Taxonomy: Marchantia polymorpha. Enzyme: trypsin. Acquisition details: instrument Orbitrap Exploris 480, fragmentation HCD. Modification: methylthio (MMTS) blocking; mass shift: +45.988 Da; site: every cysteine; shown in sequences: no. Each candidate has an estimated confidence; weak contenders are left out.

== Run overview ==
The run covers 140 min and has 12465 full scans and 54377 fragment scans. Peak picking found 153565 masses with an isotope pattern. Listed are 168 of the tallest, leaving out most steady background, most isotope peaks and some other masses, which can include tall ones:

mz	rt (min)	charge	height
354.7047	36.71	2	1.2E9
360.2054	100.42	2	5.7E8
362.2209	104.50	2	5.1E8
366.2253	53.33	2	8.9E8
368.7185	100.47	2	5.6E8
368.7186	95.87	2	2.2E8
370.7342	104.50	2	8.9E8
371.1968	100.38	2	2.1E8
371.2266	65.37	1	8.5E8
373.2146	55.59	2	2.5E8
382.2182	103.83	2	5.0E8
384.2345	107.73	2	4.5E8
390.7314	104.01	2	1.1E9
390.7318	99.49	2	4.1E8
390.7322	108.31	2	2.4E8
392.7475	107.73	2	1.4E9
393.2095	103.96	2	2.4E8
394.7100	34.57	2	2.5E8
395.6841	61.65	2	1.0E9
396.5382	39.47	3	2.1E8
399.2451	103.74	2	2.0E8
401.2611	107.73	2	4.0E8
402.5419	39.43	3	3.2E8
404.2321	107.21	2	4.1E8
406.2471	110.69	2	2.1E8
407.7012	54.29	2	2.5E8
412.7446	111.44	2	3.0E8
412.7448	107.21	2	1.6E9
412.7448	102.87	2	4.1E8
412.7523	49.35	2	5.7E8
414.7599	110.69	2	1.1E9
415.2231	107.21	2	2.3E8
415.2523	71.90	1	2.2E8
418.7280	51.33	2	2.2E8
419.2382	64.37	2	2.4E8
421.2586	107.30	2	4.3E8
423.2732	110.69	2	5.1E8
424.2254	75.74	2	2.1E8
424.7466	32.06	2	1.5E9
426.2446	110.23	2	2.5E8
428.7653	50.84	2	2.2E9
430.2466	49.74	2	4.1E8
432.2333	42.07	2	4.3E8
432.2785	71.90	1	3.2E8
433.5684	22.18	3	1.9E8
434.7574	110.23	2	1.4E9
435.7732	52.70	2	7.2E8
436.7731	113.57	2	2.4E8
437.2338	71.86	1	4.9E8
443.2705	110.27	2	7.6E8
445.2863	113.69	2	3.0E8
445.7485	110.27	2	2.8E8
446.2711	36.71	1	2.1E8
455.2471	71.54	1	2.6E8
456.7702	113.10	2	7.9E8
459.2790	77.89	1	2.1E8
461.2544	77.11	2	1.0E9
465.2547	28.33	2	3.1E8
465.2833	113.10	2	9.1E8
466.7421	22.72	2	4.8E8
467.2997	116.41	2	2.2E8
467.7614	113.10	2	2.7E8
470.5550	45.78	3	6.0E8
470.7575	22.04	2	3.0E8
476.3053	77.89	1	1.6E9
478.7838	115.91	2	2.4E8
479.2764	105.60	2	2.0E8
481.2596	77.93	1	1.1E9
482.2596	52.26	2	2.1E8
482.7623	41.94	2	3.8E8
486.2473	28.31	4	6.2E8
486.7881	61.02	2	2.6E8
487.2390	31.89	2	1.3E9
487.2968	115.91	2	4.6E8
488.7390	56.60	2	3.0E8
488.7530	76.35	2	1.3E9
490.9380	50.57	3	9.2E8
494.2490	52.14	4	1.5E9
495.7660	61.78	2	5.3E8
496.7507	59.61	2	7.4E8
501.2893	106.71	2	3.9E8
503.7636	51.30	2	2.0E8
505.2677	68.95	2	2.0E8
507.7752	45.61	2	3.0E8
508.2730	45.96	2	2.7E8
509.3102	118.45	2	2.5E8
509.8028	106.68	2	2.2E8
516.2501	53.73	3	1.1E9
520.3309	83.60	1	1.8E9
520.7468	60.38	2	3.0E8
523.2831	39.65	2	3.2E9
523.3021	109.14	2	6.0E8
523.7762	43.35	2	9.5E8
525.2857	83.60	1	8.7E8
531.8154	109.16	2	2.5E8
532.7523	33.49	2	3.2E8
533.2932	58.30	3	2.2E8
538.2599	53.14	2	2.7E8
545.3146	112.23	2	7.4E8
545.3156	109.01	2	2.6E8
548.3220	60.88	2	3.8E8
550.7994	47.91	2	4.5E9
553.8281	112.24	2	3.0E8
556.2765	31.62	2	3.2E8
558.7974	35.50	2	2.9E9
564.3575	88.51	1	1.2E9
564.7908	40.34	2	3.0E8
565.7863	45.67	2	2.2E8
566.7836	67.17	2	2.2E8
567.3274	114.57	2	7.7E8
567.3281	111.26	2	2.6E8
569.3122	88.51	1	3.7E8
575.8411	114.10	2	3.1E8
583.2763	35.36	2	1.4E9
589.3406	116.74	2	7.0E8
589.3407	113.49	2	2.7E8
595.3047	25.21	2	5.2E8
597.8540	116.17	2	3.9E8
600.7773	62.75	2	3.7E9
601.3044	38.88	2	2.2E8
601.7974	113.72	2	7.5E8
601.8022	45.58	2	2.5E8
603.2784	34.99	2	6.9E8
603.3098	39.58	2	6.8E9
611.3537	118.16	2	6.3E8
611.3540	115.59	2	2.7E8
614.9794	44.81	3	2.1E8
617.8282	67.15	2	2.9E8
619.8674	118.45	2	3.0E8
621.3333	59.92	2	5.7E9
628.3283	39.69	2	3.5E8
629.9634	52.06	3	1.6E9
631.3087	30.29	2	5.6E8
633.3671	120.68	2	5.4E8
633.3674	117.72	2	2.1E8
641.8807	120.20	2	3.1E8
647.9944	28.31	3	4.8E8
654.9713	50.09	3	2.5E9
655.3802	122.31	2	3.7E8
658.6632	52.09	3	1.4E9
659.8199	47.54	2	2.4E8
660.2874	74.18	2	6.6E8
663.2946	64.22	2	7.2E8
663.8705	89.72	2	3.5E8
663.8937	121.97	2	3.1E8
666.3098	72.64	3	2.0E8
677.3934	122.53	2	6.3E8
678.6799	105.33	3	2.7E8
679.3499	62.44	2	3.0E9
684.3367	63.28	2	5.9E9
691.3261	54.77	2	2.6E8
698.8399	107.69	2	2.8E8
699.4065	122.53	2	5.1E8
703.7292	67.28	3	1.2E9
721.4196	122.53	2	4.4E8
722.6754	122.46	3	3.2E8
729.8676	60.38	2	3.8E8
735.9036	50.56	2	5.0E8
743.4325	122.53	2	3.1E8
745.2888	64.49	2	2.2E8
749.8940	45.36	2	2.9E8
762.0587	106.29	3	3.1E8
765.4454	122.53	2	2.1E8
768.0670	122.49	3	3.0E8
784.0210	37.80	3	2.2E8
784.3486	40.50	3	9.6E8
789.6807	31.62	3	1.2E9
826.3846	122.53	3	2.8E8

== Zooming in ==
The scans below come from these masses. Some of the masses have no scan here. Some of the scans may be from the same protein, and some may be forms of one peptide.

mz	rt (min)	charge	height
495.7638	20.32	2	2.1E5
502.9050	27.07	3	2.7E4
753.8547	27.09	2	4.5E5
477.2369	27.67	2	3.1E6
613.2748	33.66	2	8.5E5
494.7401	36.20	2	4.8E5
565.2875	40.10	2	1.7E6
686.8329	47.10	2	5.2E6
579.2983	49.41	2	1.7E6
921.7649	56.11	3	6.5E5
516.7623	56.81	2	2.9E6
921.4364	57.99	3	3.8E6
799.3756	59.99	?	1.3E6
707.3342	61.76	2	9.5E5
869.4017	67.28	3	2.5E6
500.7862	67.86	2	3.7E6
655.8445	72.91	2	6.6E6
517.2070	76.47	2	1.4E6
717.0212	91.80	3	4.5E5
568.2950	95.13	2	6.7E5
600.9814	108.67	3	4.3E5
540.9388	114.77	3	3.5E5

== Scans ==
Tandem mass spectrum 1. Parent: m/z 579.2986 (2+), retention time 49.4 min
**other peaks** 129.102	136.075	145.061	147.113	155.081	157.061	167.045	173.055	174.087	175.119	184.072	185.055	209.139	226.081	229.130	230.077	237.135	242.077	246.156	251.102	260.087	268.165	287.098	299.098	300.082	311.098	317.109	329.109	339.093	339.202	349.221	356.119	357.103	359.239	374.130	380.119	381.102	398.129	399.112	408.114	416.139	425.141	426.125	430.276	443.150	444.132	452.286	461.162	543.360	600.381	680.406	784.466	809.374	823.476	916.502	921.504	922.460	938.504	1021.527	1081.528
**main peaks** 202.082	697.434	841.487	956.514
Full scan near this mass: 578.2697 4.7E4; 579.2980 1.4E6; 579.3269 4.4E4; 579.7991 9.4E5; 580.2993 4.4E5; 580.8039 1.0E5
Likeliest peptide: SNDGSPGLAIAR (confident, 99%)
From: WD repeat-containing protein 74 (AXG93_1842s1160, A0A176WGD3)
Marked peaks:
| m/z | ion |
|---|---|
| 175.119 | y1 |
| 246.156 | y2 |
| 359.239 | y3 |
| 430.276 | y4 |
| 543.360 | y5 |
| 600.381 | y6 |
| 697.434 | y7 |
| 349.221 | y7++ |
| 784.466 | y8 |
| 841.487 | y9 |
| 956.514 | y10 |
| 202.082 | b2 |
| 317.109 | b3 |
| 374.130 | b4 |
| 461.162 | b5 |
| 229.130 | y2-NH3 |
| 680.406 | y7-NH3 |
| 823.476 | y9-H2O |
| 938.504 | y10-H2O |
| 184.072 | b2-H2O |
| 185.055 | b2-NH3 |
| 299.098 | b3-H2O |
| 300.082 | b3-NH3 |
| 356.119 | b4-H2O |
| 357.103 | b4-NH3 |
| 443.150 | b5-H2O |
| 444.132 | b5-NH3 |
| 174.087 | a2 |
| 145.061 | internal GS |
| 155.081 | internal PG |
| 173.055 | internal DG |
| 230.077 | internal ND |
| 242.077 | internal DGS-H2O |
| 260.087 | internal DGS |
| 268.165 | internal PGL |
| 287.098 | internal NDG |
| 339.202 | internal PGLA |
| 452.286 | internal PGLAI |

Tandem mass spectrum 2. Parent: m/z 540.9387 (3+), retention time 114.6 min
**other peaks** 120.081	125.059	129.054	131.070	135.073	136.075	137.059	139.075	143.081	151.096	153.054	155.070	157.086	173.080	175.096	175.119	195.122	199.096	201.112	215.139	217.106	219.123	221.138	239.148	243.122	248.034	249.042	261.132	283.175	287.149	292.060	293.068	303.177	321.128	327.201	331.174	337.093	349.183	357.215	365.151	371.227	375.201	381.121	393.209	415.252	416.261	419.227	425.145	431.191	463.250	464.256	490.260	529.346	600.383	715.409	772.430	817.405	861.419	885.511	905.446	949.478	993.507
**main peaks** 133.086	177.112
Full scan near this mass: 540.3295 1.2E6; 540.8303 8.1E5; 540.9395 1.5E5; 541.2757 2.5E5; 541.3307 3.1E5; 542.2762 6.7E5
Likeliest peptide: AALTCTELGDAILQR (fairly confident, 90%)
From: WD repeat-containing protein 74 (AXG93_1842s1160, A0A176WGD3)
Marked peaks:
| m/z | ion |
|---|---|
| 175.119 | y1 |
| 303.177 | y2 |
| 416.261 | y3 |
| 529.346 | y4 |
| 600.383 | y5 |
| 715.409 | y6 |
| 772.430 | y7 |
| 885.511 | y8 |
| 143.081 | b2 |
| 357.215 | b4 |

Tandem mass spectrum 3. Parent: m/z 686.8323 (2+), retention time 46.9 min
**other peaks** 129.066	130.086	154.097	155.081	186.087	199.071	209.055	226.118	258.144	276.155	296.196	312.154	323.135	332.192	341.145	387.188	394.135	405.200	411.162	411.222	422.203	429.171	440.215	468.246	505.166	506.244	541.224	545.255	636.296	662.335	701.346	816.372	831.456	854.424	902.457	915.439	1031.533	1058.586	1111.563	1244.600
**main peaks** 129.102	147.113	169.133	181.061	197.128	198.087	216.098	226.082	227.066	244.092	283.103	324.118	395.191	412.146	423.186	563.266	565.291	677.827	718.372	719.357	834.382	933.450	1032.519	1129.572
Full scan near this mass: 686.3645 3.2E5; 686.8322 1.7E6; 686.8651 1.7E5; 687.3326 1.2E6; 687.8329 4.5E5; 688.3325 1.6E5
Likeliest peptide: QDPVVDGVGTEEK (confident, 99%)
From: WD repeat-containing protein 74 (AXG93_1842s1160, A0A176WGD3)
Marked peaks:
| m/z | ion |
|---|---|
| 147.113 | y1 |
| 276.155 | y2 |
| 405.200 | y3 |
| 506.244 | y4 |
| 563.266 | y5 |
| 662.335 | y6 |
| 719.357 | y7 |
| 834.382 | y8 |
| 933.450 | y9 |
| 1032.519 | y10 |
| 1129.572 | y11 |
| 565.291 | y11++ |
| 1244.600 | y12 |
| 244.092 | b2 |
| 341.145 | b3 |
| 440.215 | b4 |
| 129.102 | y1-H2O |
| 130.086 | y1-NH3 |
| 258.144 | y2-H2O |
| 387.188 | y3-H2O |
| 545.255 | y5-H2O |
| 701.346 | y7-H2O |
| 816.372 | y8-H2O |
| 915.439 | y9-H2O |
| 1111.563 | y11-H2O |
| 226.082 | b2-H2O |
| 227.066 | b2-NH3 |
| 323.135 | b3-H2O |
| 324.118 | b3-NH3 |
| 422.203 | b4-H2O |
| 423.186 | b4-NH3 |
| 636.296 | b6-H2O |
| 216.098 | a2 |
| 677.827 | precursor-H2O++ |
| 169.133 | internal PV-CO |
| 197.128 | internal PV |
| 296.196 | internal PVV |
| 312.154 | internal DPV |
| 411.222 | internal DPVV |
| 468.246 | internal PVVDG |

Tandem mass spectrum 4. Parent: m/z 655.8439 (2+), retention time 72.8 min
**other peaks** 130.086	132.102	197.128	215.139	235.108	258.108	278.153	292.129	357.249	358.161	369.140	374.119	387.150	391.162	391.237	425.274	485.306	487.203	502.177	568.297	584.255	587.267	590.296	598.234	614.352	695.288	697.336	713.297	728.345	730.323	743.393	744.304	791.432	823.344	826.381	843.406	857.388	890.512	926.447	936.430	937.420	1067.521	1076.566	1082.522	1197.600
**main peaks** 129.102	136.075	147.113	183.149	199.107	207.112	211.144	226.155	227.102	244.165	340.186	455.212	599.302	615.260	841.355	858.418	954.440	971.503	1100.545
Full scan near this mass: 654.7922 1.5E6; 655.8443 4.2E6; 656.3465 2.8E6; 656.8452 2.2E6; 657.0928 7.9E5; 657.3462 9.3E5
Likeliest peptide: LPELDEEQIPK (confident, 99%)
From: WD repeat-containing protein 74 (AXG93_1842s1160, A0A176WGD3)
Marked peaks:
| m/z | ion |
|---|---|
| 147.113 | y1 |
| 244.165 | y2 |
| 357.249 | y3 |
| 485.306 | y4 |
| 614.352 | y5 |
| 743.393 | y6 |
| 858.418 | y7 |
| 971.503 | y8 |
| 1100.545 | y9 |
| 1197.600 | y10 |
| 599.302 | y10++ |
| 211.144 | b2 |
| 340.186 | b3 |
| 568.297 | b5 |
| 697.336 | b6 |
| 826.381 | b7 |
| 954.440 | b8 |
| 1067.521 | b9 |
| 129.102 | y1-H2O |
| 130.086 | y1-NH3 |
| 226.155 | y2-H2O |
| 590.296 | y10-H2O++ |
| 936.430 | b8-H2O |
| 937.420 | b8-NH3 |
| 183.149 | a2 |
| 926.447 | a8 |
| 199.107 | internal PE-CO |
| 227.102 | internal PE |
| 258.108 | internal EQ |
| 358.161 | internal ELD |
| 369.140 | internal EEQ-H2O |
| 374.119 | internal DEE |
| 387.150 | internal EEQ |
| 455.212 | internal PELD |
| 487.203 | internal ELDE |
| 502.177 | internal DEEQ |
| 584.255 | internal PELDE |
| 713.297 | internal PELDEE |
Probably mixed in: AYGEVAETVIMK, charge 2, m/z 655.83; its peaks: b2 235.108, y2 278.153, b3 292.129, y3 391.237, y7 791.432, y10 1076.566

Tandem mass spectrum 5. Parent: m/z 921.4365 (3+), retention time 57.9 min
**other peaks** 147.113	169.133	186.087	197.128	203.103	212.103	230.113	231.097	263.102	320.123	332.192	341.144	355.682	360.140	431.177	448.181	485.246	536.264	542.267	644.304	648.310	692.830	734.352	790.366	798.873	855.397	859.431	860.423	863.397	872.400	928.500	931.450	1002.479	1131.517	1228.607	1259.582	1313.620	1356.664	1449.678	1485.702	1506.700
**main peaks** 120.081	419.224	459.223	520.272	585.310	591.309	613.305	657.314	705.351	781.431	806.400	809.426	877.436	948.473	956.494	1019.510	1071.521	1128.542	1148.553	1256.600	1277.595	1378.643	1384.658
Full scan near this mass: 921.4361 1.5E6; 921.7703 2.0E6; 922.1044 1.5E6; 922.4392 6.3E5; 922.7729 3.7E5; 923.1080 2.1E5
Likeliest peptide: RQAEGAPVFDGQGATEEAAATNATSGQK (confident, 99%)
From: WD repeat-containing protein 74 (AXG93_1842s1160, A0A176WGD3)
Marked peaks:
| m/z | ion |
|---|---|
| 147.113 | y1 |
| 332.192 | y3 |
| 419.224 | y4 |
| 520.272 | y5 |
| 591.309 | y6 |
| 705.351 | y7 |
| 806.400 | y8 |
| 877.436 | y9 |
| 948.473 | y10 |
| 1019.510 | y11 |
| 1148.553 | y12 |
| 1277.595 | y13 |
| 1378.643 | y14 |
| 1449.678 | y15 |
| 1506.700 | y16 |
| 485.246 | b4 |
| 542.267 | b5 |
| 613.305 | b6 |
| 355.682 | b7++ |
| 809.426 | b8 |
| 956.494 | b9 |
| 1071.521 | b10 |
| 536.264 | b10++ |
| 1128.542 | b11 |
| 1256.600 | b12 |
| 1313.620 | b13 |
| 657.314 | b13++ |
| 1384.658 | b14 |
| 692.830 | b14++ |
| 1485.702 | b15 |
| 872.400 | b17++ |
| 859.431 | y9-H2O |
| 931.450 | y10-NH3 |
| 1002.479 | y11-NH3 |
| 1131.517 | y12-NH3 |
| 1259.582 | y13-H2O |
| 648.310 | b13-H2O++ |
| 734.352 | b15-H2O++ |
| 798.873 | b16-H2O++ |
| 863.397 | b17-H2O++ |
| 585.310 | a6 |
| 781.431 | a8 |
| 928.500 | a9 |
| 1228.607 | a12 |
| 1356.664 | a14 |
| 169.133 | internal PV-CO |
| 186.087 | internal GQ |
| 197.128 | internal PV |
| 203.103 | internal TE-CO |
| 212.103 | internal GAT-H2O |
| 230.113 | internal GAT |
| 231.097 | internal TE |
| 263.102 | internal FD |
| 320.123 | internal FDG |
| 360.140 | internal TEE |
| 431.177 | internal ATEE |
| 448.181 | internal FDGQ |
| 459.223 | internal PVFD |
| 644.304 | internal PVFDGQ |
| 120.081 | immonium F |

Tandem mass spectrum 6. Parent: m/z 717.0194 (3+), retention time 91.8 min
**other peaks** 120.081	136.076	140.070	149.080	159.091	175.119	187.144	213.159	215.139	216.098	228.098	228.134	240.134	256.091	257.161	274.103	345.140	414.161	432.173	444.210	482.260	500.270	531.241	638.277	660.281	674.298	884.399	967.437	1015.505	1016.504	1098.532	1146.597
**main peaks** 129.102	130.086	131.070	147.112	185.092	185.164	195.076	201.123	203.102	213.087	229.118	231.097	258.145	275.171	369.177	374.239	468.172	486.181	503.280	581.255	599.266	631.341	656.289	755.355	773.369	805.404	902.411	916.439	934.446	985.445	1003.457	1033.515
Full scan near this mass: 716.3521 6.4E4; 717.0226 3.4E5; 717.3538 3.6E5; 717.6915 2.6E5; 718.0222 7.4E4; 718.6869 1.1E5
Likeliest peptide: ETDGTLGVETIVESSQEVQK (confident, 99%)
From: D-isomer specific 2-hydroxyacid dehydrogenase NAD-binding domain-containing protein (AXG93_163s1370, A0A176VCB6)
Marked peaks:
| m/z | ion |
|---|---|
| 147.112 | y1 |
| 275.171 | y2 |
| 374.239 | y3 |
| 503.280 | y4 |
| 631.341 | y5 |
| 805.404 | y7 |
| 934.446 | y8 |
| 1033.515 | y9 |
| 1146.597 | y10 |
| 231.097 | b2 |
| 674.298 | b7 |
| 773.369 | b8 |
| 902.411 | b9 |
| 1003.457 | b10 |
| 129.102 | y1-H2O |
| 130.086 | y1-NH3 |
| 257.161 | y2-H2O |
| 258.145 | y2-NH3 |
| 916.439 | y8-H2O |
| 1015.505 | y9-H2O |
| 213.087 | b2-H2O |
| 486.181 | b5-H2O |
| 599.266 | b6-H2O |
| 656.289 | b7-H2O |
| 755.355 | b8-H2O |
| 884.399 | b9-H2O |
| 985.445 | b10-H2O |
| 1098.532 | b11-H2O |
| 203.102 | a2 |
| 185.164 | internal IV-CO |
| 187.144 | internal TL-CO |
| 201.123 | internal VE-CO |
| 213.159 | internal IV |
| 215.139 | internal TL |
| 216.098 | internal SQ |
| 228.134 | internal VQ |
| 229.118 | internal VE |
| 256.091 | internal TDG-H2O |
| 274.103 | internal TDG |
| 345.140 | internal SQE |
| 432.173 | internal ESSQ |
| 444.210 | internal SQEV |
| 1016.504 | y9-H2O isotope |

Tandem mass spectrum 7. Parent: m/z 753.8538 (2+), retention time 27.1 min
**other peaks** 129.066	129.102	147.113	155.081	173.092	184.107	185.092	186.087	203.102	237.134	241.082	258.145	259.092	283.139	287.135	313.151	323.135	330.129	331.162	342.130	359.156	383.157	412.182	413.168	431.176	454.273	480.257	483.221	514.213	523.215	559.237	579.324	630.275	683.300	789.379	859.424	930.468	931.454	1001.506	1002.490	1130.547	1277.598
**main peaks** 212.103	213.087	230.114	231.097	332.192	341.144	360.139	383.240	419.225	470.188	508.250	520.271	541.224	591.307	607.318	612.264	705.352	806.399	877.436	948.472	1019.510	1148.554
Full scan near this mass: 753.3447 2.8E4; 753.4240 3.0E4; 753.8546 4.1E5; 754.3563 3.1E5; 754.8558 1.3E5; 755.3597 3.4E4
Relative to scan 5, this peptide measures about 1255.59 Da lighter. Shared peaks include that scan's y6, y7, y8, y9, y10, y11, y12 and y13. Shifted by that mass: that scan's b14 to 129.066 (b2 here), b15 to 230.114 (b3 here).
Likeliest peptide: GATEEAAATNATSGQK (confident, 99%)
From: WD repeat-containing protein 74 (AXG93_1842s1160, A0A176WGD3)
Marked peaks:
| m/z | ion |
|---|---|
| 147.113 | y1 |
| 332.192 | y3 |
| 419.225 | y4 |
| 520.271 | y5 |
| 591.307 | y6 |
| 705.352 | y7 |
| 806.399 | y8 |
| 877.436 | y9 |
| 948.472 | y10 |
| 1019.510 | y11 |
| 1148.554 | y12 |
| 1277.598 | y13 |
| 129.066 | b2 |
| 230.114 | b3 |
| 359.156 | b4 |
| 559.237 | b6 |
| 630.275 | b7 |
| 129.102 | y1-H2O |
| 258.145 | y2-NH3 |
| 789.379 | y8-NH3 |
| 859.424 | y9-H2O |
| 930.468 | y10-H2O |
| 931.454 | y10-NH3 |
| 1001.506 | y11-H2O |
| 1002.490 | y11-NH3 |
| 1130.547 | y12-H2O |
| 212.103 | b3-H2O |
| 341.144 | b4-H2O |
| 470.188 | b5-H2O |
| 541.224 | b6-H2O |
| 612.264 | b7-H2O |
| 683.300 | b8-H2O |
| 331.162 | a4 |
| 155.081 | internal AT-H2O |
| 173.092 | internal AT |
| 186.087 | internal NA |
| 203.102 | internal TE-CO |
| 213.087 | internal TE-H2O |
| 231.097 | internal TE |
| 241.082 | internal EE-H2O |
| 259.092 | internal EE |
| 287.135 | internal ATN |
| 330.129 | internal EEA |
| 342.130 | internal TEE-H2O |
| 360.139 | internal TEE |
| 431.176 | internal ATEE |

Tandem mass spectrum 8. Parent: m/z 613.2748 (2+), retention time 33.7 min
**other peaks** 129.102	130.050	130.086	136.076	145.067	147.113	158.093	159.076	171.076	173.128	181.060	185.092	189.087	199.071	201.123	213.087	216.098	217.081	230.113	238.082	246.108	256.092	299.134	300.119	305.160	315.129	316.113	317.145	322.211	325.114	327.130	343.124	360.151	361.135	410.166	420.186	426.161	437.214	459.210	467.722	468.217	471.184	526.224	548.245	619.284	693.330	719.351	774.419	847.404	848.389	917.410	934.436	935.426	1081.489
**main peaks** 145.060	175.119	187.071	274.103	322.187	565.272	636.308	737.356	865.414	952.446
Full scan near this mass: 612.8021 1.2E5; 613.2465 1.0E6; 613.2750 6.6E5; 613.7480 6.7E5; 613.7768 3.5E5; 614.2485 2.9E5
Likeliest peptide: SGESQTAQDFR (confident, 99%)
From: D-isomer specific 2-hydroxyacid dehydrogenase NAD-binding domain-containing protein (AXG93_163s1370, A0A176VCB6)
Marked peaks:
| m/z | ion |
|---|---|
| 175.119 | y1 |
| 322.187 | y2 |
| 437.214 | y3 |
| 565.272 | y4 |
| 636.308 | y5 |
| 737.356 | y6 |
| 865.414 | y7 |
| 952.446 | y8 |
| 1081.489 | y9 |
| 145.060 | b2 |
| 274.103 | b3 |
| 361.135 | b4 |
| 158.093 | y1-NH3 |
| 305.160 | y2-NH3 |
| 420.186 | y3-NH3 |
| 548.245 | y4-NH3 |
| 619.284 | y5-NH3 |
| 719.351 | y6-H2O |
| 847.404 | y7-H2O |
| 848.389 | y7-NH3 |
| 934.436 | y8-H2O |
| 935.426 | y8-NH3 |
| 467.722 | y8-H2O++ |
| 468.217 | y8-NH3++ |
| 256.092 | b3-H2O |
| 343.124 | b4-H2O |
| 471.184 | b5-H2O |
| 246.108 | a3 |
| 159.076 | internal GE-CO |
| 187.071 | internal GE |
| 189.087 | internal ES-CO |
| 199.071 | internal ES-H2O |
| 216.098 | internal SQ |
| 217.081 | internal ES |
| 230.113 | internal QT |
| 299.134 | internal SQT-H2O |
| 315.129 | internal AQD |
| 317.145 | internal SQT |

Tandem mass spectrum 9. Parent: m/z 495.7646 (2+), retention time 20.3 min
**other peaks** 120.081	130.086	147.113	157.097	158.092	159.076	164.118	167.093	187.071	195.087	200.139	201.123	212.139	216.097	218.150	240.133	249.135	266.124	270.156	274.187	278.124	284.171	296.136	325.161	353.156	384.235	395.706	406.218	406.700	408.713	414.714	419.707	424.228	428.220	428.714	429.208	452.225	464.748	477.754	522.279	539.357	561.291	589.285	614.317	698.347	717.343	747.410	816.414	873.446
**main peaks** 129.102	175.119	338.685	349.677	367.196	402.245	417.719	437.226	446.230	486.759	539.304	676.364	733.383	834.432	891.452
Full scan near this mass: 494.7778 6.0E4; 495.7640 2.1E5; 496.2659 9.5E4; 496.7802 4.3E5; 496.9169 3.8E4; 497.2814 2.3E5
Likeliest peptide: VGTGHHQVR (confident, 99%)
From: WD repeat-containing protein 74 (AXG93_1842s1160, A0A176WGD3)
Marked peaks:
| m/z | ion |
|---|---|
| 175.119 | y1 |
| 274.187 | y2 |
| 402.245 | y3 |
| 539.304 | y4 |
| 270.156 | y4++ |
| 676.364 | y5 |
| 338.685 | y5++ |
| 733.383 | y6 |
| 367.196 | y6++ |
| 834.432 | y7 |
| 417.719 | y7++ |
| 891.452 | y8 |
| 446.230 | y8++ |
| 157.097 | b2 |
| 452.225 | b5 |
| 589.285 | b6 |
| 717.343 | b7 |
| 816.414 | b8 |
| 408.713 | b8++ |
| 158.092 | y1-NH3 |
| 384.235 | y3-H2O |
| 522.279 | y4-NH3 |
| 873.446 | y8-H2O |
| 437.226 | y8-H2O++ |
| 240.133 | b3-H2O |
| 129.102 | a2 |
| 424.228 | a5 |
| 561.291 | a6 |
| 486.759 | precursor-H2O++ |
| 159.076 | internal GT |
| 167.093 | internal GH-CO |
| 195.087 | internal GH |
| 216.097 | internal GTG |
| 266.124 | internal HQ |
| 278.124 | internal TGH-H2O |
| 296.136 | internal TGH |
| 353.156 | internal GTGH |

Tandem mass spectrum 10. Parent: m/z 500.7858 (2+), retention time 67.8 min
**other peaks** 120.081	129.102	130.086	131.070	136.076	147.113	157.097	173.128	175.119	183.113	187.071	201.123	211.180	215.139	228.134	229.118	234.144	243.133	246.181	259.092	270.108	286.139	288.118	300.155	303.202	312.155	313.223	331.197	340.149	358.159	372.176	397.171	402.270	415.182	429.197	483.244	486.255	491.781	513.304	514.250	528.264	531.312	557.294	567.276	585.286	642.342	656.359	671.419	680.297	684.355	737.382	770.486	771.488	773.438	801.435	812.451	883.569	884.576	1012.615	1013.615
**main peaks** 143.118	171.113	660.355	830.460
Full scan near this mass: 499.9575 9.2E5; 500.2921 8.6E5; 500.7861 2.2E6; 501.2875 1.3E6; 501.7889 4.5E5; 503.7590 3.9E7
Likeliest peptide: GLGLEEVGVK (confident, 99%)
From: Dihydrolipoyl dehydrogenase (AXG93_2015s1160, A0A176W2X0)
Marked peaks:
| m/z | ion |
|---|---|
| 147.113 | y1 |
| 246.181 | y2 |
| 303.202 | y3 |
| 402.270 | y4 |
| 531.312 | y5 |
| 660.355 | y6 |
| 773.438 | y7 |
| 830.460 | y8 |
| 171.113 | b2 |
| 228.134 | b3 |
| 129.102 | y1-H2O |
| 130.086 | y1-NH3 |
| 513.304 | y5-H2O |
| 642.342 | y6-H2O |
| 812.451 | y8-H2O |
| 737.382 | b8-H2O |
| 143.118 | a2 |
| 491.781 | precursor-H2O++ |
| 201.123 | internal EV-CO |
| 215.139 | internal LE-CO |
| 229.118 | internal EV |
| 243.133 | internal LE |
| 259.092 | internal EE |
| 300.155 | internal GLE |
| 340.149 | internal EEV-H2O |
| 358.159 | internal EEV |
| 372.176 | internal LEE |
| 415.182 | internal EEVG |
| 429.197 | internal GLEE |
Probably mixed in: VGETVELVGLRPTK, charge 3, m/z 499.96; its peaks: b2 157.097, b3 286.139, b5 486.255, y6 671.419, y7 770.486, y8 883.569, y9 1012.615

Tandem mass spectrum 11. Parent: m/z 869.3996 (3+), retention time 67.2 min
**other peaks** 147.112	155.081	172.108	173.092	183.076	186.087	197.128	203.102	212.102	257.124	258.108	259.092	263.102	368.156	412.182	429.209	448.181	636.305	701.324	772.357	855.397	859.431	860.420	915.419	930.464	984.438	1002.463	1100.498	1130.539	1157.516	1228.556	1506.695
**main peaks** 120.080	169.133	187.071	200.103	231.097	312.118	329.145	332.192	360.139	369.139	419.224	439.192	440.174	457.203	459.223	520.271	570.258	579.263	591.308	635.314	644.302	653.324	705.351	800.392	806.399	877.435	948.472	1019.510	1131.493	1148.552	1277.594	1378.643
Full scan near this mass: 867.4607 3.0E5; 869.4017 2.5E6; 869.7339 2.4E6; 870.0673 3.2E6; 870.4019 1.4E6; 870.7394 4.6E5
Compared with scan 5, this peptide measures about 156.11 Da lighter. The peaks in common include scan 5's y8, y9, y10, y11, y12, y13, y14 and y16. Moved by the same mass: scan 5's b4 to 329.145 (b3 here), b6 to 457.203 (b5 here), b8 to 653.324 (b7 here), b9 to 800.392 (b8 here), b10 to 915.419 (b9 here).
Likeliest peptide: QAEGAPVFDGQGATEEAAATNATSGQK (confident, 99%)
From: WD repeat-containing protein 74 (AXG93_1842s1160, A0A176WGD3)
Marked peaks:
| m/z | ion |
|---|---|
| 147.112 | y1 |
| 332.192 | y3 |
| 419.224 | y4 |
| 520.271 | y5 |
| 591.308 | y6 |
| 705.351 | y7 |
| 806.399 | y8 |
| 877.435 | y9 |
| 948.472 | y10 |
| 1019.510 | y11 |
| 1148.552 | y12 |
| 1277.594 | y13 |
| 1378.643 | y14 |
| 1506.695 | y16 |
| 200.103 | b2 |
| 329.145 | b3 |
| 457.203 | b5 |
| 653.324 | b7 |
| 800.392 | b8 |
| 915.419 | b9 |
| 1100.498 | b11 |
| 1157.516 | b12 |
| 1228.556 | b13 |
| 859.431 | y9-H2O |
| 930.464 | y10-H2O |
| 1130.539 | y12-H2O |
| 183.076 | b2-NH3 |
| 312.118 | b3-NH3 |
| 368.156 | b4-H2O |
| 369.139 | b4-NH3 |
| 439.192 | b5-H2O |
| 440.174 | b5-NH3 |
| 635.314 | b7-H2O |
| 172.108 | a2 |
| 429.209 | a5 |
| 155.081 | internal AT-H2O |
| 169.133 | internal PV-CO |
| 173.092 | internal AT |
| 186.087 | internal GQ |
| 187.071 | internal EG |
| 197.128 | internal PV |
| 203.102 | internal TE-CO |
| 231.097 | internal TE |
| 257.124 | internal QGA |
| 258.108 | internal AEG |
| 259.092 | internal EE |
| 263.102 | internal FD |
| 360.139 | internal TEE |
| 448.181 | internal FDGQ |
| 459.223 | internal PVFD |
| 644.302 | internal PVFDGQ |
| 120.080 | immonium F |

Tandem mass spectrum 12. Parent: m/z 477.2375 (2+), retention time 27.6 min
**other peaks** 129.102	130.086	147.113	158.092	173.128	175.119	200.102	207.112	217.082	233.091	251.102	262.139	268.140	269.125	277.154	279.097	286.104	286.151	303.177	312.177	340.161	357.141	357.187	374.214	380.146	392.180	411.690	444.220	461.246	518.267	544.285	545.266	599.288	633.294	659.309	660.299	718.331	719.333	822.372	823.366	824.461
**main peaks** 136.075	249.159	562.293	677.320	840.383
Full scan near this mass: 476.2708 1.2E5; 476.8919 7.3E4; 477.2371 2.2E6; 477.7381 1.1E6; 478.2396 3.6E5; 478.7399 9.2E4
Likeliest peptide: LYDTSAQR (confident, 99%)
From: WD repeat-containing protein 74 (AXG93_1842s1160, A0A176WGD3)
Marked peaks:
| m/z | ion |
|---|---|
| 175.119 | y1 |
| 303.177 | y2 |
| 374.214 | y3 |
| 461.246 | y4 |
| 562.293 | y5 |
| 677.320 | y6 |
| 840.383 | y7 |
| 277.154 | b2 |
| 392.180 | b3 |
| 158.092 | y1-NH3 |
| 286.151 | y2-NH3 |
| 357.187 | y3-NH3 |
| 444.220 | y4-NH3 |
| 544.285 | y5-H2O |
| 545.266 | y5-NH3 |
| 659.309 | y6-H2O |
| 660.299 | y6-NH3 |
| 822.372 | y7-H2O |
| 411.690 | y7-H2O++ |
| 249.159 | a2 |
| 200.102 | internal AQ |
| 217.082 | internal DT |
| 251.102 | internal YD-CO |
| 279.097 | internal YD |
| 380.146 | internal YDT |
| 136.075 | immonium Y |

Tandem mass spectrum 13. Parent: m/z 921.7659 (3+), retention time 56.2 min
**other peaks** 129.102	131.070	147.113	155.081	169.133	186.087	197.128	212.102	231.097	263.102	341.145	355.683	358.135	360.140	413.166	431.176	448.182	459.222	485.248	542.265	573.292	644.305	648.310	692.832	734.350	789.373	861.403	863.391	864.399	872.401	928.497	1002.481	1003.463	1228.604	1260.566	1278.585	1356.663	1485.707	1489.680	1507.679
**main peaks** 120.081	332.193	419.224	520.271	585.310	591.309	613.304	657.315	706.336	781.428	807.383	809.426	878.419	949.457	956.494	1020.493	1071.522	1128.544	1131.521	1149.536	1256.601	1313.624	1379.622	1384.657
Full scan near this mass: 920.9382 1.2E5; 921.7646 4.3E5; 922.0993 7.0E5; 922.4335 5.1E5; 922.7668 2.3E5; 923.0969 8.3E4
Against scan 5, the neutral mass is about 0.99 Da heavier. Recurring here: scan 5's b14++, b15, b17++, y1, y3, y4, y5 and y6. Moved by the same mass: that scan's y7 to 706.336, y8 to 807.383, y9 to 878.419, y10 to 949.457, y11 to 1020.493.
Likeliest peptide: RQAEGAPVFDGQGATEEAAATN[Deamidated]ATSGQK (confident, 99%)
From: WD repeat-containing protein 74 (AXG93_1842s1160, A0A176WGD3)
Marked peaks:
| m/z | ion |
|---|---|
| 147.113 | y1 |
| 332.193 | y3 |
| 419.224 | y4 |
| 520.271 | y5 |
| 591.309 | y6 |
| 706.336 | y7 |
| 807.383 | y8 |
| 878.419 | y9 |
| 949.457 | y10 |
| 1020.493 | y11 |
| 1149.536 | y12 |
| 1278.585 | y13 |
| 1379.622 | y14 |
| 1507.679 | y16 |
| 485.248 | b4 |
| 542.265 | b5 |
| 613.304 | b6 |
| 355.683 | b7++ |
| 809.426 | b8 |
| 956.494 | b9 |
| 1071.522 | b10 |
| 1128.544 | b11 |
| 1256.601 | b12 |
| 1313.624 | b13 |
| 657.315 | b13++ |
| 1384.657 | b14 |
| 692.832 | b14++ |
| 1485.707 | b15 |
| 872.401 | b17++ |
| 129.102 | y1-H2O |
| 573.292 | y6-H2O |
| 789.373 | y8-H2O |
| 1002.481 | y11-H2O |
| 1003.463 | y11-NH3 |
| 1131.521 | y12-H2O |
| 1260.566 | y13-H2O |
| 1489.680 | y16-H2O |
| 648.310 | b13-H2O++ |
| 734.350 | b15-H2O++ |
| 863.391 | b17-H2O++ |
| 585.310 | a6 |
| 781.428 | a8 |
| 928.497 | a9 |
| 1228.604 | a12 |
| 1356.663 | a14 |
| 169.133 | internal PV-CO |
| 186.087 | internal GQ |
| 197.128 | internal PV |
| 231.097 | internal TE |
| 263.102 | internal FD |
| 358.135 | internal DGQG |
| 360.140 | internal TEE |
| 431.176 | internal ATEE |
| 448.182 | internal FDGQ |
| 459.222 | internal PVFD |
| 644.305 | internal PVFDGQ |
| 120.081 | immonium F |

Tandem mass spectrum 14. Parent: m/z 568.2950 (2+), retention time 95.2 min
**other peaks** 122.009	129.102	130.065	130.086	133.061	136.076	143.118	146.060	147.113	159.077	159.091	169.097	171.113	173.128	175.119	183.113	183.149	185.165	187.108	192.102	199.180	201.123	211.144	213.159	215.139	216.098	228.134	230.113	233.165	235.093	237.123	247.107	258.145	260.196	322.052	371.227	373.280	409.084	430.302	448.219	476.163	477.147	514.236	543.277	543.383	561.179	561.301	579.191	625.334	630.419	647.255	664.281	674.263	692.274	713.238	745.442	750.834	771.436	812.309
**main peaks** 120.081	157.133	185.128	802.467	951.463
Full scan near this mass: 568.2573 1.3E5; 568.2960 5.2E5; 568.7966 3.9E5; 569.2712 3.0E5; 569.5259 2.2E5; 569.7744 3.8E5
Likeliest peptide: ALCGDSLGLIK (confident, 99%)
From: WD repeat-containing protein 74 (AXG93_1842s1160, A0A176WGD3)
Marked peaks:
| m/z | ion |
|---|---|
| 147.113 | y1 |
| 260.196 | y2 |
| 373.280 | y3 |
| 430.302 | y4 |
| 543.383 | y5 |
| 630.419 | y6 |
| 745.442 | y7 |
| 802.467 | y8 |
| 951.463 | y9 |
| 185.128 | b2 |
| 129.102 | y1-H2O |
| 130.086 | y1-NH3 |
| 157.133 | a2 |
| 143.118 | internal LG-CO |
| 171.113 | internal LG |
| 173.128 | internal SL-CO |
| 183.113 | internal SL-H2O |
| 201.123 | internal SL |
| 258.145 | internal SLG |
| 322.052 | internal CGD |
| 371.227 | internal SLGL |
| 409.084 | internal CGDS |

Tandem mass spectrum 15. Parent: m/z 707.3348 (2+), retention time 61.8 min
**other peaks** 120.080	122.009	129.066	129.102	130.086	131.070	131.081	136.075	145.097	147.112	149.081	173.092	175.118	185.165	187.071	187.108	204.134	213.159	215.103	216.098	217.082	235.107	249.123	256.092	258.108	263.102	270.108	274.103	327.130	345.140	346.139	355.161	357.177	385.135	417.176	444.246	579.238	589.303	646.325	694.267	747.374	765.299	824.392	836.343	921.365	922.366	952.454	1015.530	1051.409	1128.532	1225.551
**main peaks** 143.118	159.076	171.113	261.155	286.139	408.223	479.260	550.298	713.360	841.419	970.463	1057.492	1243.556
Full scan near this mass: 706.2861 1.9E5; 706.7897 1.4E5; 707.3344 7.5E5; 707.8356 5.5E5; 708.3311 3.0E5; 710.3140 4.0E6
Likeliest peptide: AVDASEQYAAFGGK (confident, 99%)
From: WD repeat-containing protein 74 (AXG93_1842s1160, A0A176WGD3)
Marked peaks:
| m/z | ion |
|---|---|
| 147.112 | y1 |
| 204.134 | y2 |
| 261.155 | y3 |
| 408.223 | y4 |
| 479.260 | y5 |
| 550.298 | y6 |
| 713.360 | y7 |
| 841.419 | y8 |
| 970.463 | y9 |
| 1057.492 | y10 |
| 1128.532 | y11 |
| 1243.556 | y12 |
| 171.113 | b2 |
| 286.139 | b3 |
| 357.177 | b4 |
| 129.102 | y1-H2O |
| 130.086 | y1-NH3 |
| 187.108 | y2-NH3 |
| 824.392 | y8-NH3 |
| 952.454 | y9-H2O |
| 1225.551 | y12-H2O |
| 143.118 | a2 |
| 131.081 | internal AS-CO |
| 159.076 | internal AS |
| 187.071 | internal DA |
| 215.103 | internal VD |
| 217.082 | internal SE |
| 235.107 | internal YA |
| 256.092 | internal DAS-H2O |
| 258.108 | internal EQ |
| 274.103 | internal DAS |
| 327.130 | internal SEQ-H2O |
| 345.140 | internal SEQ |
| 120.080 | immonium F |
| 136.075 | immonium Y |

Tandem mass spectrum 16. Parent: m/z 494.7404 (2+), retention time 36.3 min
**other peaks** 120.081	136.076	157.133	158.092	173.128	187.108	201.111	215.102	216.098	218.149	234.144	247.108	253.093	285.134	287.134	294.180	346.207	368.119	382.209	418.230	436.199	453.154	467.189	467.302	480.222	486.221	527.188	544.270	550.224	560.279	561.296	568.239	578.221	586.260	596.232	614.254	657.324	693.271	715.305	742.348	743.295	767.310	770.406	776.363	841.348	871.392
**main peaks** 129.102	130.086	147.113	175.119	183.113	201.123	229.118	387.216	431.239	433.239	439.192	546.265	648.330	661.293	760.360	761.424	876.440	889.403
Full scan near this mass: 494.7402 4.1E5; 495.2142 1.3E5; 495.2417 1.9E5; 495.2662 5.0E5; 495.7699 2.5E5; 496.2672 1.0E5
Likeliest peptide: VEVDDHFK (confident, 99%)
From: Dihydrolipoyl dehydrogenase (AXG93_2015s1160, A0A176W2X0)
Marked peaks:
| m/z | ion |
|---|---|
| 147.113 | y1 |
| 294.180 | y2 |
| 431.239 | y3 |
| 546.265 | y4 |
| 661.293 | y5 |
| 760.360 | y6 |
| 889.403 | y7 |
| 229.118 | b2 |
| 129.102 | y1-H2O |
| 130.086 | y1-NH3 |
| 742.348 | y6-H2O |
| 871.392 | y7-H2O |
| 436.199 | y7-H2O++ |
| 201.123 | a2 |
| 486.221 | precursor-NH3++ |
| 187.108 | internal VD-CO |
| 215.102 | internal VD |
| 253.093 | internal DH |
| 285.134 | internal HF |
| 368.119 | internal DDH |
| 467.189 | internal VDDH |
| 120.081 | immonium F |
Probably mixed in: LDLSQSQAK, charge 2, m/z 495.27; its peaks: y2 218.149, y3 346.207, y4 433.239, y5 561.296, y6 648.330, y8 876.440

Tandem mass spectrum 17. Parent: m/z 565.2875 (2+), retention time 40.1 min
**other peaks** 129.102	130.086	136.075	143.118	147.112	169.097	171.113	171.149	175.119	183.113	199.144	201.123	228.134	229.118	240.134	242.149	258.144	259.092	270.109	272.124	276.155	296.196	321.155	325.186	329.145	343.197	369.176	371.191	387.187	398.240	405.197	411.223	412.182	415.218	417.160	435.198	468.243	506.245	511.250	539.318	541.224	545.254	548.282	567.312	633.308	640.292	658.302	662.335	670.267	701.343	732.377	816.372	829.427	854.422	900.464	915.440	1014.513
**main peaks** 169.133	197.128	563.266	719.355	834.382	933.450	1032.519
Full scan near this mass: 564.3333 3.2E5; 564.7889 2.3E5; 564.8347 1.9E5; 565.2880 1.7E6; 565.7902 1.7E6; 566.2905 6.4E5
Relative to scan 3, the neutral mass is about 243.09 Da lighter. Shared peaks include scan 3's y3, y4, y5, y6, y7, y8, y9 and y10. Shifted by that mass: that scan's b4 to 197.128 (b2 here).
Likeliest peptide: PVVDGVGTEEK (confident, 99%)
From: WD repeat-containing protein 74 (AXG93_1842s1160, A0A176WGD3)
Marked peaks:
| m/z | ion |
|---|---|
| 147.112 | y1 |
| 276.155 | y2 |
| 405.197 | y3 |
| 506.245 | y4 |
| 563.266 | y5 |
| 662.335 | y6 |
| 719.355 | y7 |
| 834.382 | y8 |
| 933.450 | y9 |
| 1032.519 | y10 |
| 197.128 | b2 |
| 296.196 | b3 |
| 411.223 | b4 |
| 468.243 | b5 |
| 567.312 | b6 |
| 854.422 | b9 |
| 129.102 | y1-H2O |
| 130.086 | y1-NH3 |
| 258.144 | y2-H2O |
| 387.187 | y3-H2O |
| 545.254 | y5-H2O |
| 701.343 | y7-H2O |
| 816.372 | y8-H2O |
| 915.440 | y9-H2O |
| 1014.513 | y10-H2O |
| 169.133 | a2 |
| 539.318 | a6 |
| 171.149 | internal VV-CO |
| 199.144 | internal VV |
| 259.092 | internal EE |
| 272.124 | internal VDG |
| 329.145 | internal DGVG |
| 371.191 | internal VVDG |
| 417.160 | internal GTEE |

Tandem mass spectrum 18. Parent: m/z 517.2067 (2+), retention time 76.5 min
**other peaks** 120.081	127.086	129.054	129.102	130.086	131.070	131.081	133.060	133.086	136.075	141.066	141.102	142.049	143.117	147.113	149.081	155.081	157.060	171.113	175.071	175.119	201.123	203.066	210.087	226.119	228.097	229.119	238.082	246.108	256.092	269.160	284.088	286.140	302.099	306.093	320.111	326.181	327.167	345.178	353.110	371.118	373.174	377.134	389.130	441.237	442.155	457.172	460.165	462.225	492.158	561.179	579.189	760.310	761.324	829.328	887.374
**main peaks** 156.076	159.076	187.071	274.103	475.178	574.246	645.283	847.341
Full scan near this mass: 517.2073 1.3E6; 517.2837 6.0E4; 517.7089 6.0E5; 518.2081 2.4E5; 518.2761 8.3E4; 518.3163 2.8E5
Likeliest peptide: DASDAVCGLH (confident, 99%)
From: WD repeat-containing protein 74 (AXG93_1842s1160, A0A176WGD3)
Marked peaks:
| m/z | ion |
|---|---|
| 156.076 | y1 |
| 269.160 | y2 |
| 326.181 | y3 |
| 475.178 | y4 |
| 574.246 | y5 |
| 645.283 | y6 |
| 760.310 | y7 |
| 847.341 | y8 |
| 187.071 | b2 |
| 274.103 | b3 |
| 389.130 | b4 |
| 460.165 | b5 |
| 829.328 | y8-H2O |
| 256.092 | b3-H2O |
| 371.118 | b4-H2O |
| 442.155 | b5-H2O |
| 159.076 | a2 |
| 246.108 | a3 |
| 143.117 | internal AV-CO |
| 171.113 | internal AV |
| 175.071 | internal SD-CO |
| 203.066 | internal SD |
| 286.140 | internal DAV |
| 306.093 | internal VCG |
| 320.111 | internal AVC |
| 373.174 | internal SDAV |
| 377.134 | internal AVCG |

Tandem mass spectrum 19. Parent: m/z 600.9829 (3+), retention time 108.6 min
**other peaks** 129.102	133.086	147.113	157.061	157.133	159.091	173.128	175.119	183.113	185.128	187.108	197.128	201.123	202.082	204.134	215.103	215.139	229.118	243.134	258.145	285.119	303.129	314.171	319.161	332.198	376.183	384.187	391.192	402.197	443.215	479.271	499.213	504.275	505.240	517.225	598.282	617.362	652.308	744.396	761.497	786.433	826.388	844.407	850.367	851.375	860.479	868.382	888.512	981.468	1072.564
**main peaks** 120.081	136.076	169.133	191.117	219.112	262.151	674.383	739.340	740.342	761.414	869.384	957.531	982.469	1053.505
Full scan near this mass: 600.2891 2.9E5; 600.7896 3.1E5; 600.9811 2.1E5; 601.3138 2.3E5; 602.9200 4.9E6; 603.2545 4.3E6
Likeliest peptide: SNTVDVIDPVSGLLESR (confident, 99%)
From: WD repeat-containing protein 74 (AXG93_1842s1160, A0A176WGD3)
Marked peaks:
| m/z | ion |
|---|---|
| 175.119 | y1 |
| 262.151 | y2 |
| 391.192 | y3 |
| 504.275 | y4 |
| 617.362 | y5 |
| 674.383 | y6 |
| 761.414 | y7 |
| 860.479 | y8 |
| 957.531 | y9 |
| 479.271 | y9++ |
| 1072.564 | y10 |
| 202.082 | b2 |
| 303.129 | b3 |
| 402.197 | b4 |
| 517.225 | b5 |
| 844.407 | b8 |
| 285.119 | b3-H2O |
| 384.187 | b4-H2O |
| 499.213 | b5-H2O |
| 598.282 | b6-H2O |
| 826.388 | b8-H2O |
| 258.145 | internal SGL |
| 314.171 | internal VDV |
| 443.215 | internal DVID |
Probably mixed in: FALESFWDGK, charge 2, m/z 600.29; its peaks: y1 147.113, y2 204.134, b2 219.112, y3 319.161, b3 332.198, y4 505.240, y5 652.308, y6 739.340, y7 868.382, y8 981.468

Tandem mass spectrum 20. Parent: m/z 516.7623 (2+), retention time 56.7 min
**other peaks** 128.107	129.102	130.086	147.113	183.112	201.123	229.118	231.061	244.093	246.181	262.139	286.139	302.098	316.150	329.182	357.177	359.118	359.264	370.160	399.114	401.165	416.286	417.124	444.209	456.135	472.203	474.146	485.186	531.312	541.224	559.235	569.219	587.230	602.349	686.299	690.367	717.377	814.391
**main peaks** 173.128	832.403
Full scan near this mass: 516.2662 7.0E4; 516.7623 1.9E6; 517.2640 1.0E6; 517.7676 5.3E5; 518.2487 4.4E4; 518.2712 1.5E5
Likeliest peptide: SIDDADGLVK (confident, 99%)
From: Dihydrolipoyl dehydrogenase (AXG93_2015s1160, A0A176W2X0)
Marked peaks:
| m/z | ion |
|---|---|
| 147.113 | y1 |
| 246.181 | y2 |
| 359.264 | y3 |
| 416.286 | y4 |
| 531.312 | y5 |
| 602.349 | y6 |
| 717.377 | y7 |
| 832.403 | y8 |
| 201.123 | b2 |
| 316.150 | b3 |
| 129.102 | y1-H2O |
| 130.086 | y1-NH3 |
| 814.391 | y8-H2O |
| 183.112 | b2-H2O |
| 173.128 | a2 |
| 229.118 | internal ID |
| 231.061 | internal DD |
| 244.093 | internal ADG |
| 286.139 | internal DGL |
| 302.098 | internal DDA |
| 357.177 | internal ADGL |
| 359.118 | internal DADG |
| 417.124 | internal DDAD |

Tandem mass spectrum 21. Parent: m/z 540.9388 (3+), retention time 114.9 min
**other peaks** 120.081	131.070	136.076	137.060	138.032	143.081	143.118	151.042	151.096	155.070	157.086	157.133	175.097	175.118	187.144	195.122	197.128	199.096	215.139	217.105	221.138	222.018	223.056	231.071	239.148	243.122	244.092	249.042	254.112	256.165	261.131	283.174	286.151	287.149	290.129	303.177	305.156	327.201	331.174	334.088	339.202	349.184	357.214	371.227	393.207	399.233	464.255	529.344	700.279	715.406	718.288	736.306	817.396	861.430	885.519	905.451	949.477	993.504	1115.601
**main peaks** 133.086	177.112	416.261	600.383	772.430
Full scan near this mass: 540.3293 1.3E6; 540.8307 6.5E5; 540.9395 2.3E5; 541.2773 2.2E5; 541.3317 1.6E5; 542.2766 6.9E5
The same precursor as scan 2 and at about the same time. Recurring here: scan 2's y1, y2, y3, y4, y5, y6, y7 and y8.
Likeliest peptide: AALTCTELGDAILQR (confident, 99%)
From: WD repeat-containing protein 74 (AXG93_1842s1160, A0A176WGD3)
Marked peaks:
| m/z | ion |
|---|---|
| 175.118 | y1 |
| 303.177 | y2 |
| 416.261 | y3 |
| 529.344 | y4 |
| 600.383 | y5 |
| 715.406 | y6 |
| 772.430 | y7 |
| 885.519 | y8 |
| 1115.601 | y10 |
| 143.081 | b2 |
| 256.165 | b3 |
| 357.214 | b4 |
| 736.306 | b7 |
| 286.151 | y2-NH3 |
| 399.233 | y3-NH3 |
| 339.202 | b4-H2O |
| 718.288 | b7-H2O |
| 244.092 | internal GDA |

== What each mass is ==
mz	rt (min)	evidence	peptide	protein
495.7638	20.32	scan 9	VGTGHHQVR	WD repeat-containing protein 74 (A0A176WGD3)
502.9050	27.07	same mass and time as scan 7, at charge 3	GATEEAAATNATSGQK	WD repeat-containing protein 74 (A0A176WGD3)
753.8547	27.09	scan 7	GATEEAAATNATSGQK	WD repeat-containing protein 74 (A0A176WGD3)
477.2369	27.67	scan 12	LYDTSAQR	WD repeat-containing protein 74 (A0A176WGD3)
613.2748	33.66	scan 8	SGESQTAQDFR	D-isomer specific 2-hydroxyacid dehydrogenase NAD-binding domain-containing protein (A0A176VCB6)
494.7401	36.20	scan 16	VEVDDHFK	Dihydrolipoyl dehydrogenase (A0A176W2X0)
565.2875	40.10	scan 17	PVVDGVGTEEK	WD repeat-containing protein 74 (A0A176WGD3)
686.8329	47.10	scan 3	QDPVVDGVGTEEK	WD repeat-containing protein 74 (A0A176WGD3)
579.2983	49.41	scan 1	SNDGSPGLAIAR	WD repeat-containing protein 74 (A0A176WGD3)
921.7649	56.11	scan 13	RQAEGAPVFDGQGATEEAAATN[Deamidated]ATSGQK	WD repeat-containing protein 74 (A0A176WGD3)
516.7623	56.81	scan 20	SIDDADGLVK	Dihydrolipoyl dehydrogenase (A0A176W2X0)
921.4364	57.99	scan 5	RQAEGAPVFDGQGATEEAAATNATSGQK	WD repeat-containing protein 74 (A0A176WGD3)
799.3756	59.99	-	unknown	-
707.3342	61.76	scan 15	AVDASEQYAAFGGK	WD repeat-containing protein 74 (A0A176WGD3)
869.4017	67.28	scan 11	QAEGAPVFDGQGATEEAAATNATSGQK	WD repeat-containing protein 74 (A0A176WGD3)
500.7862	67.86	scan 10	GLGLEEVGVK	Dihydrolipoyl dehydrogenase (A0A176W2X0)
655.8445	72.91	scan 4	LPELDEEQIPK	WD repeat-containing protein 74 (A0A176WGD3)
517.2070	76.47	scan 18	DASDAVCGLH	WD repeat-containing protein 74 (A0A176WGD3)
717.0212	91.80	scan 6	ETDGTLGVETIVESSQEVQK	D-isomer specific 2-hydroxyacid dehydrogenase NAD-binding domain-containing protein (A0A176VCB6)
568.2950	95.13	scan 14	ALCGDSLGLIK	WD repeat-containing protein 74 (A0A176WGD3)
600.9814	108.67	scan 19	SNTVDVIDPVSGLLESR	WD repeat-containing protein 74 (A0A176WGD3)
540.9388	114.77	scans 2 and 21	AALTCTELGDAILQR	WD repeat-containing protein 74 (A0A176WGD3)

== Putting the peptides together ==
- Scans 1, 2, 3, 4, 5, 7, 9, 11, 12, 13, 14, 15, 17, 18, 19 and 21: 14 peptides of WD repeat-containing protein 74 (AXG93_1842s1160, A0A176WGD3). These scans cover residues 17-27, 76-87, 89-105, 120-129, 140-165, 185-198, 247-263, 410-437 and 447-459 of its 482 residues.
- Scans 6 and 8: 2 peptides of D-isomer specific 2-hydroxyacid dehydrogenase NAD-binding domain-containing protein (AXG93_163s1370, A0A176VCB6). These scans cover residues 430-440 and 543-562 of its 708 residues.
- Scans 10, 16 and 20: 3 peptides of Dihydrolipoyl dehydrogenase (AXG93_2015s1160, A0A176W2X0). These scans cover residues 332-341, 348-355 and 442-451 of its 519 residues.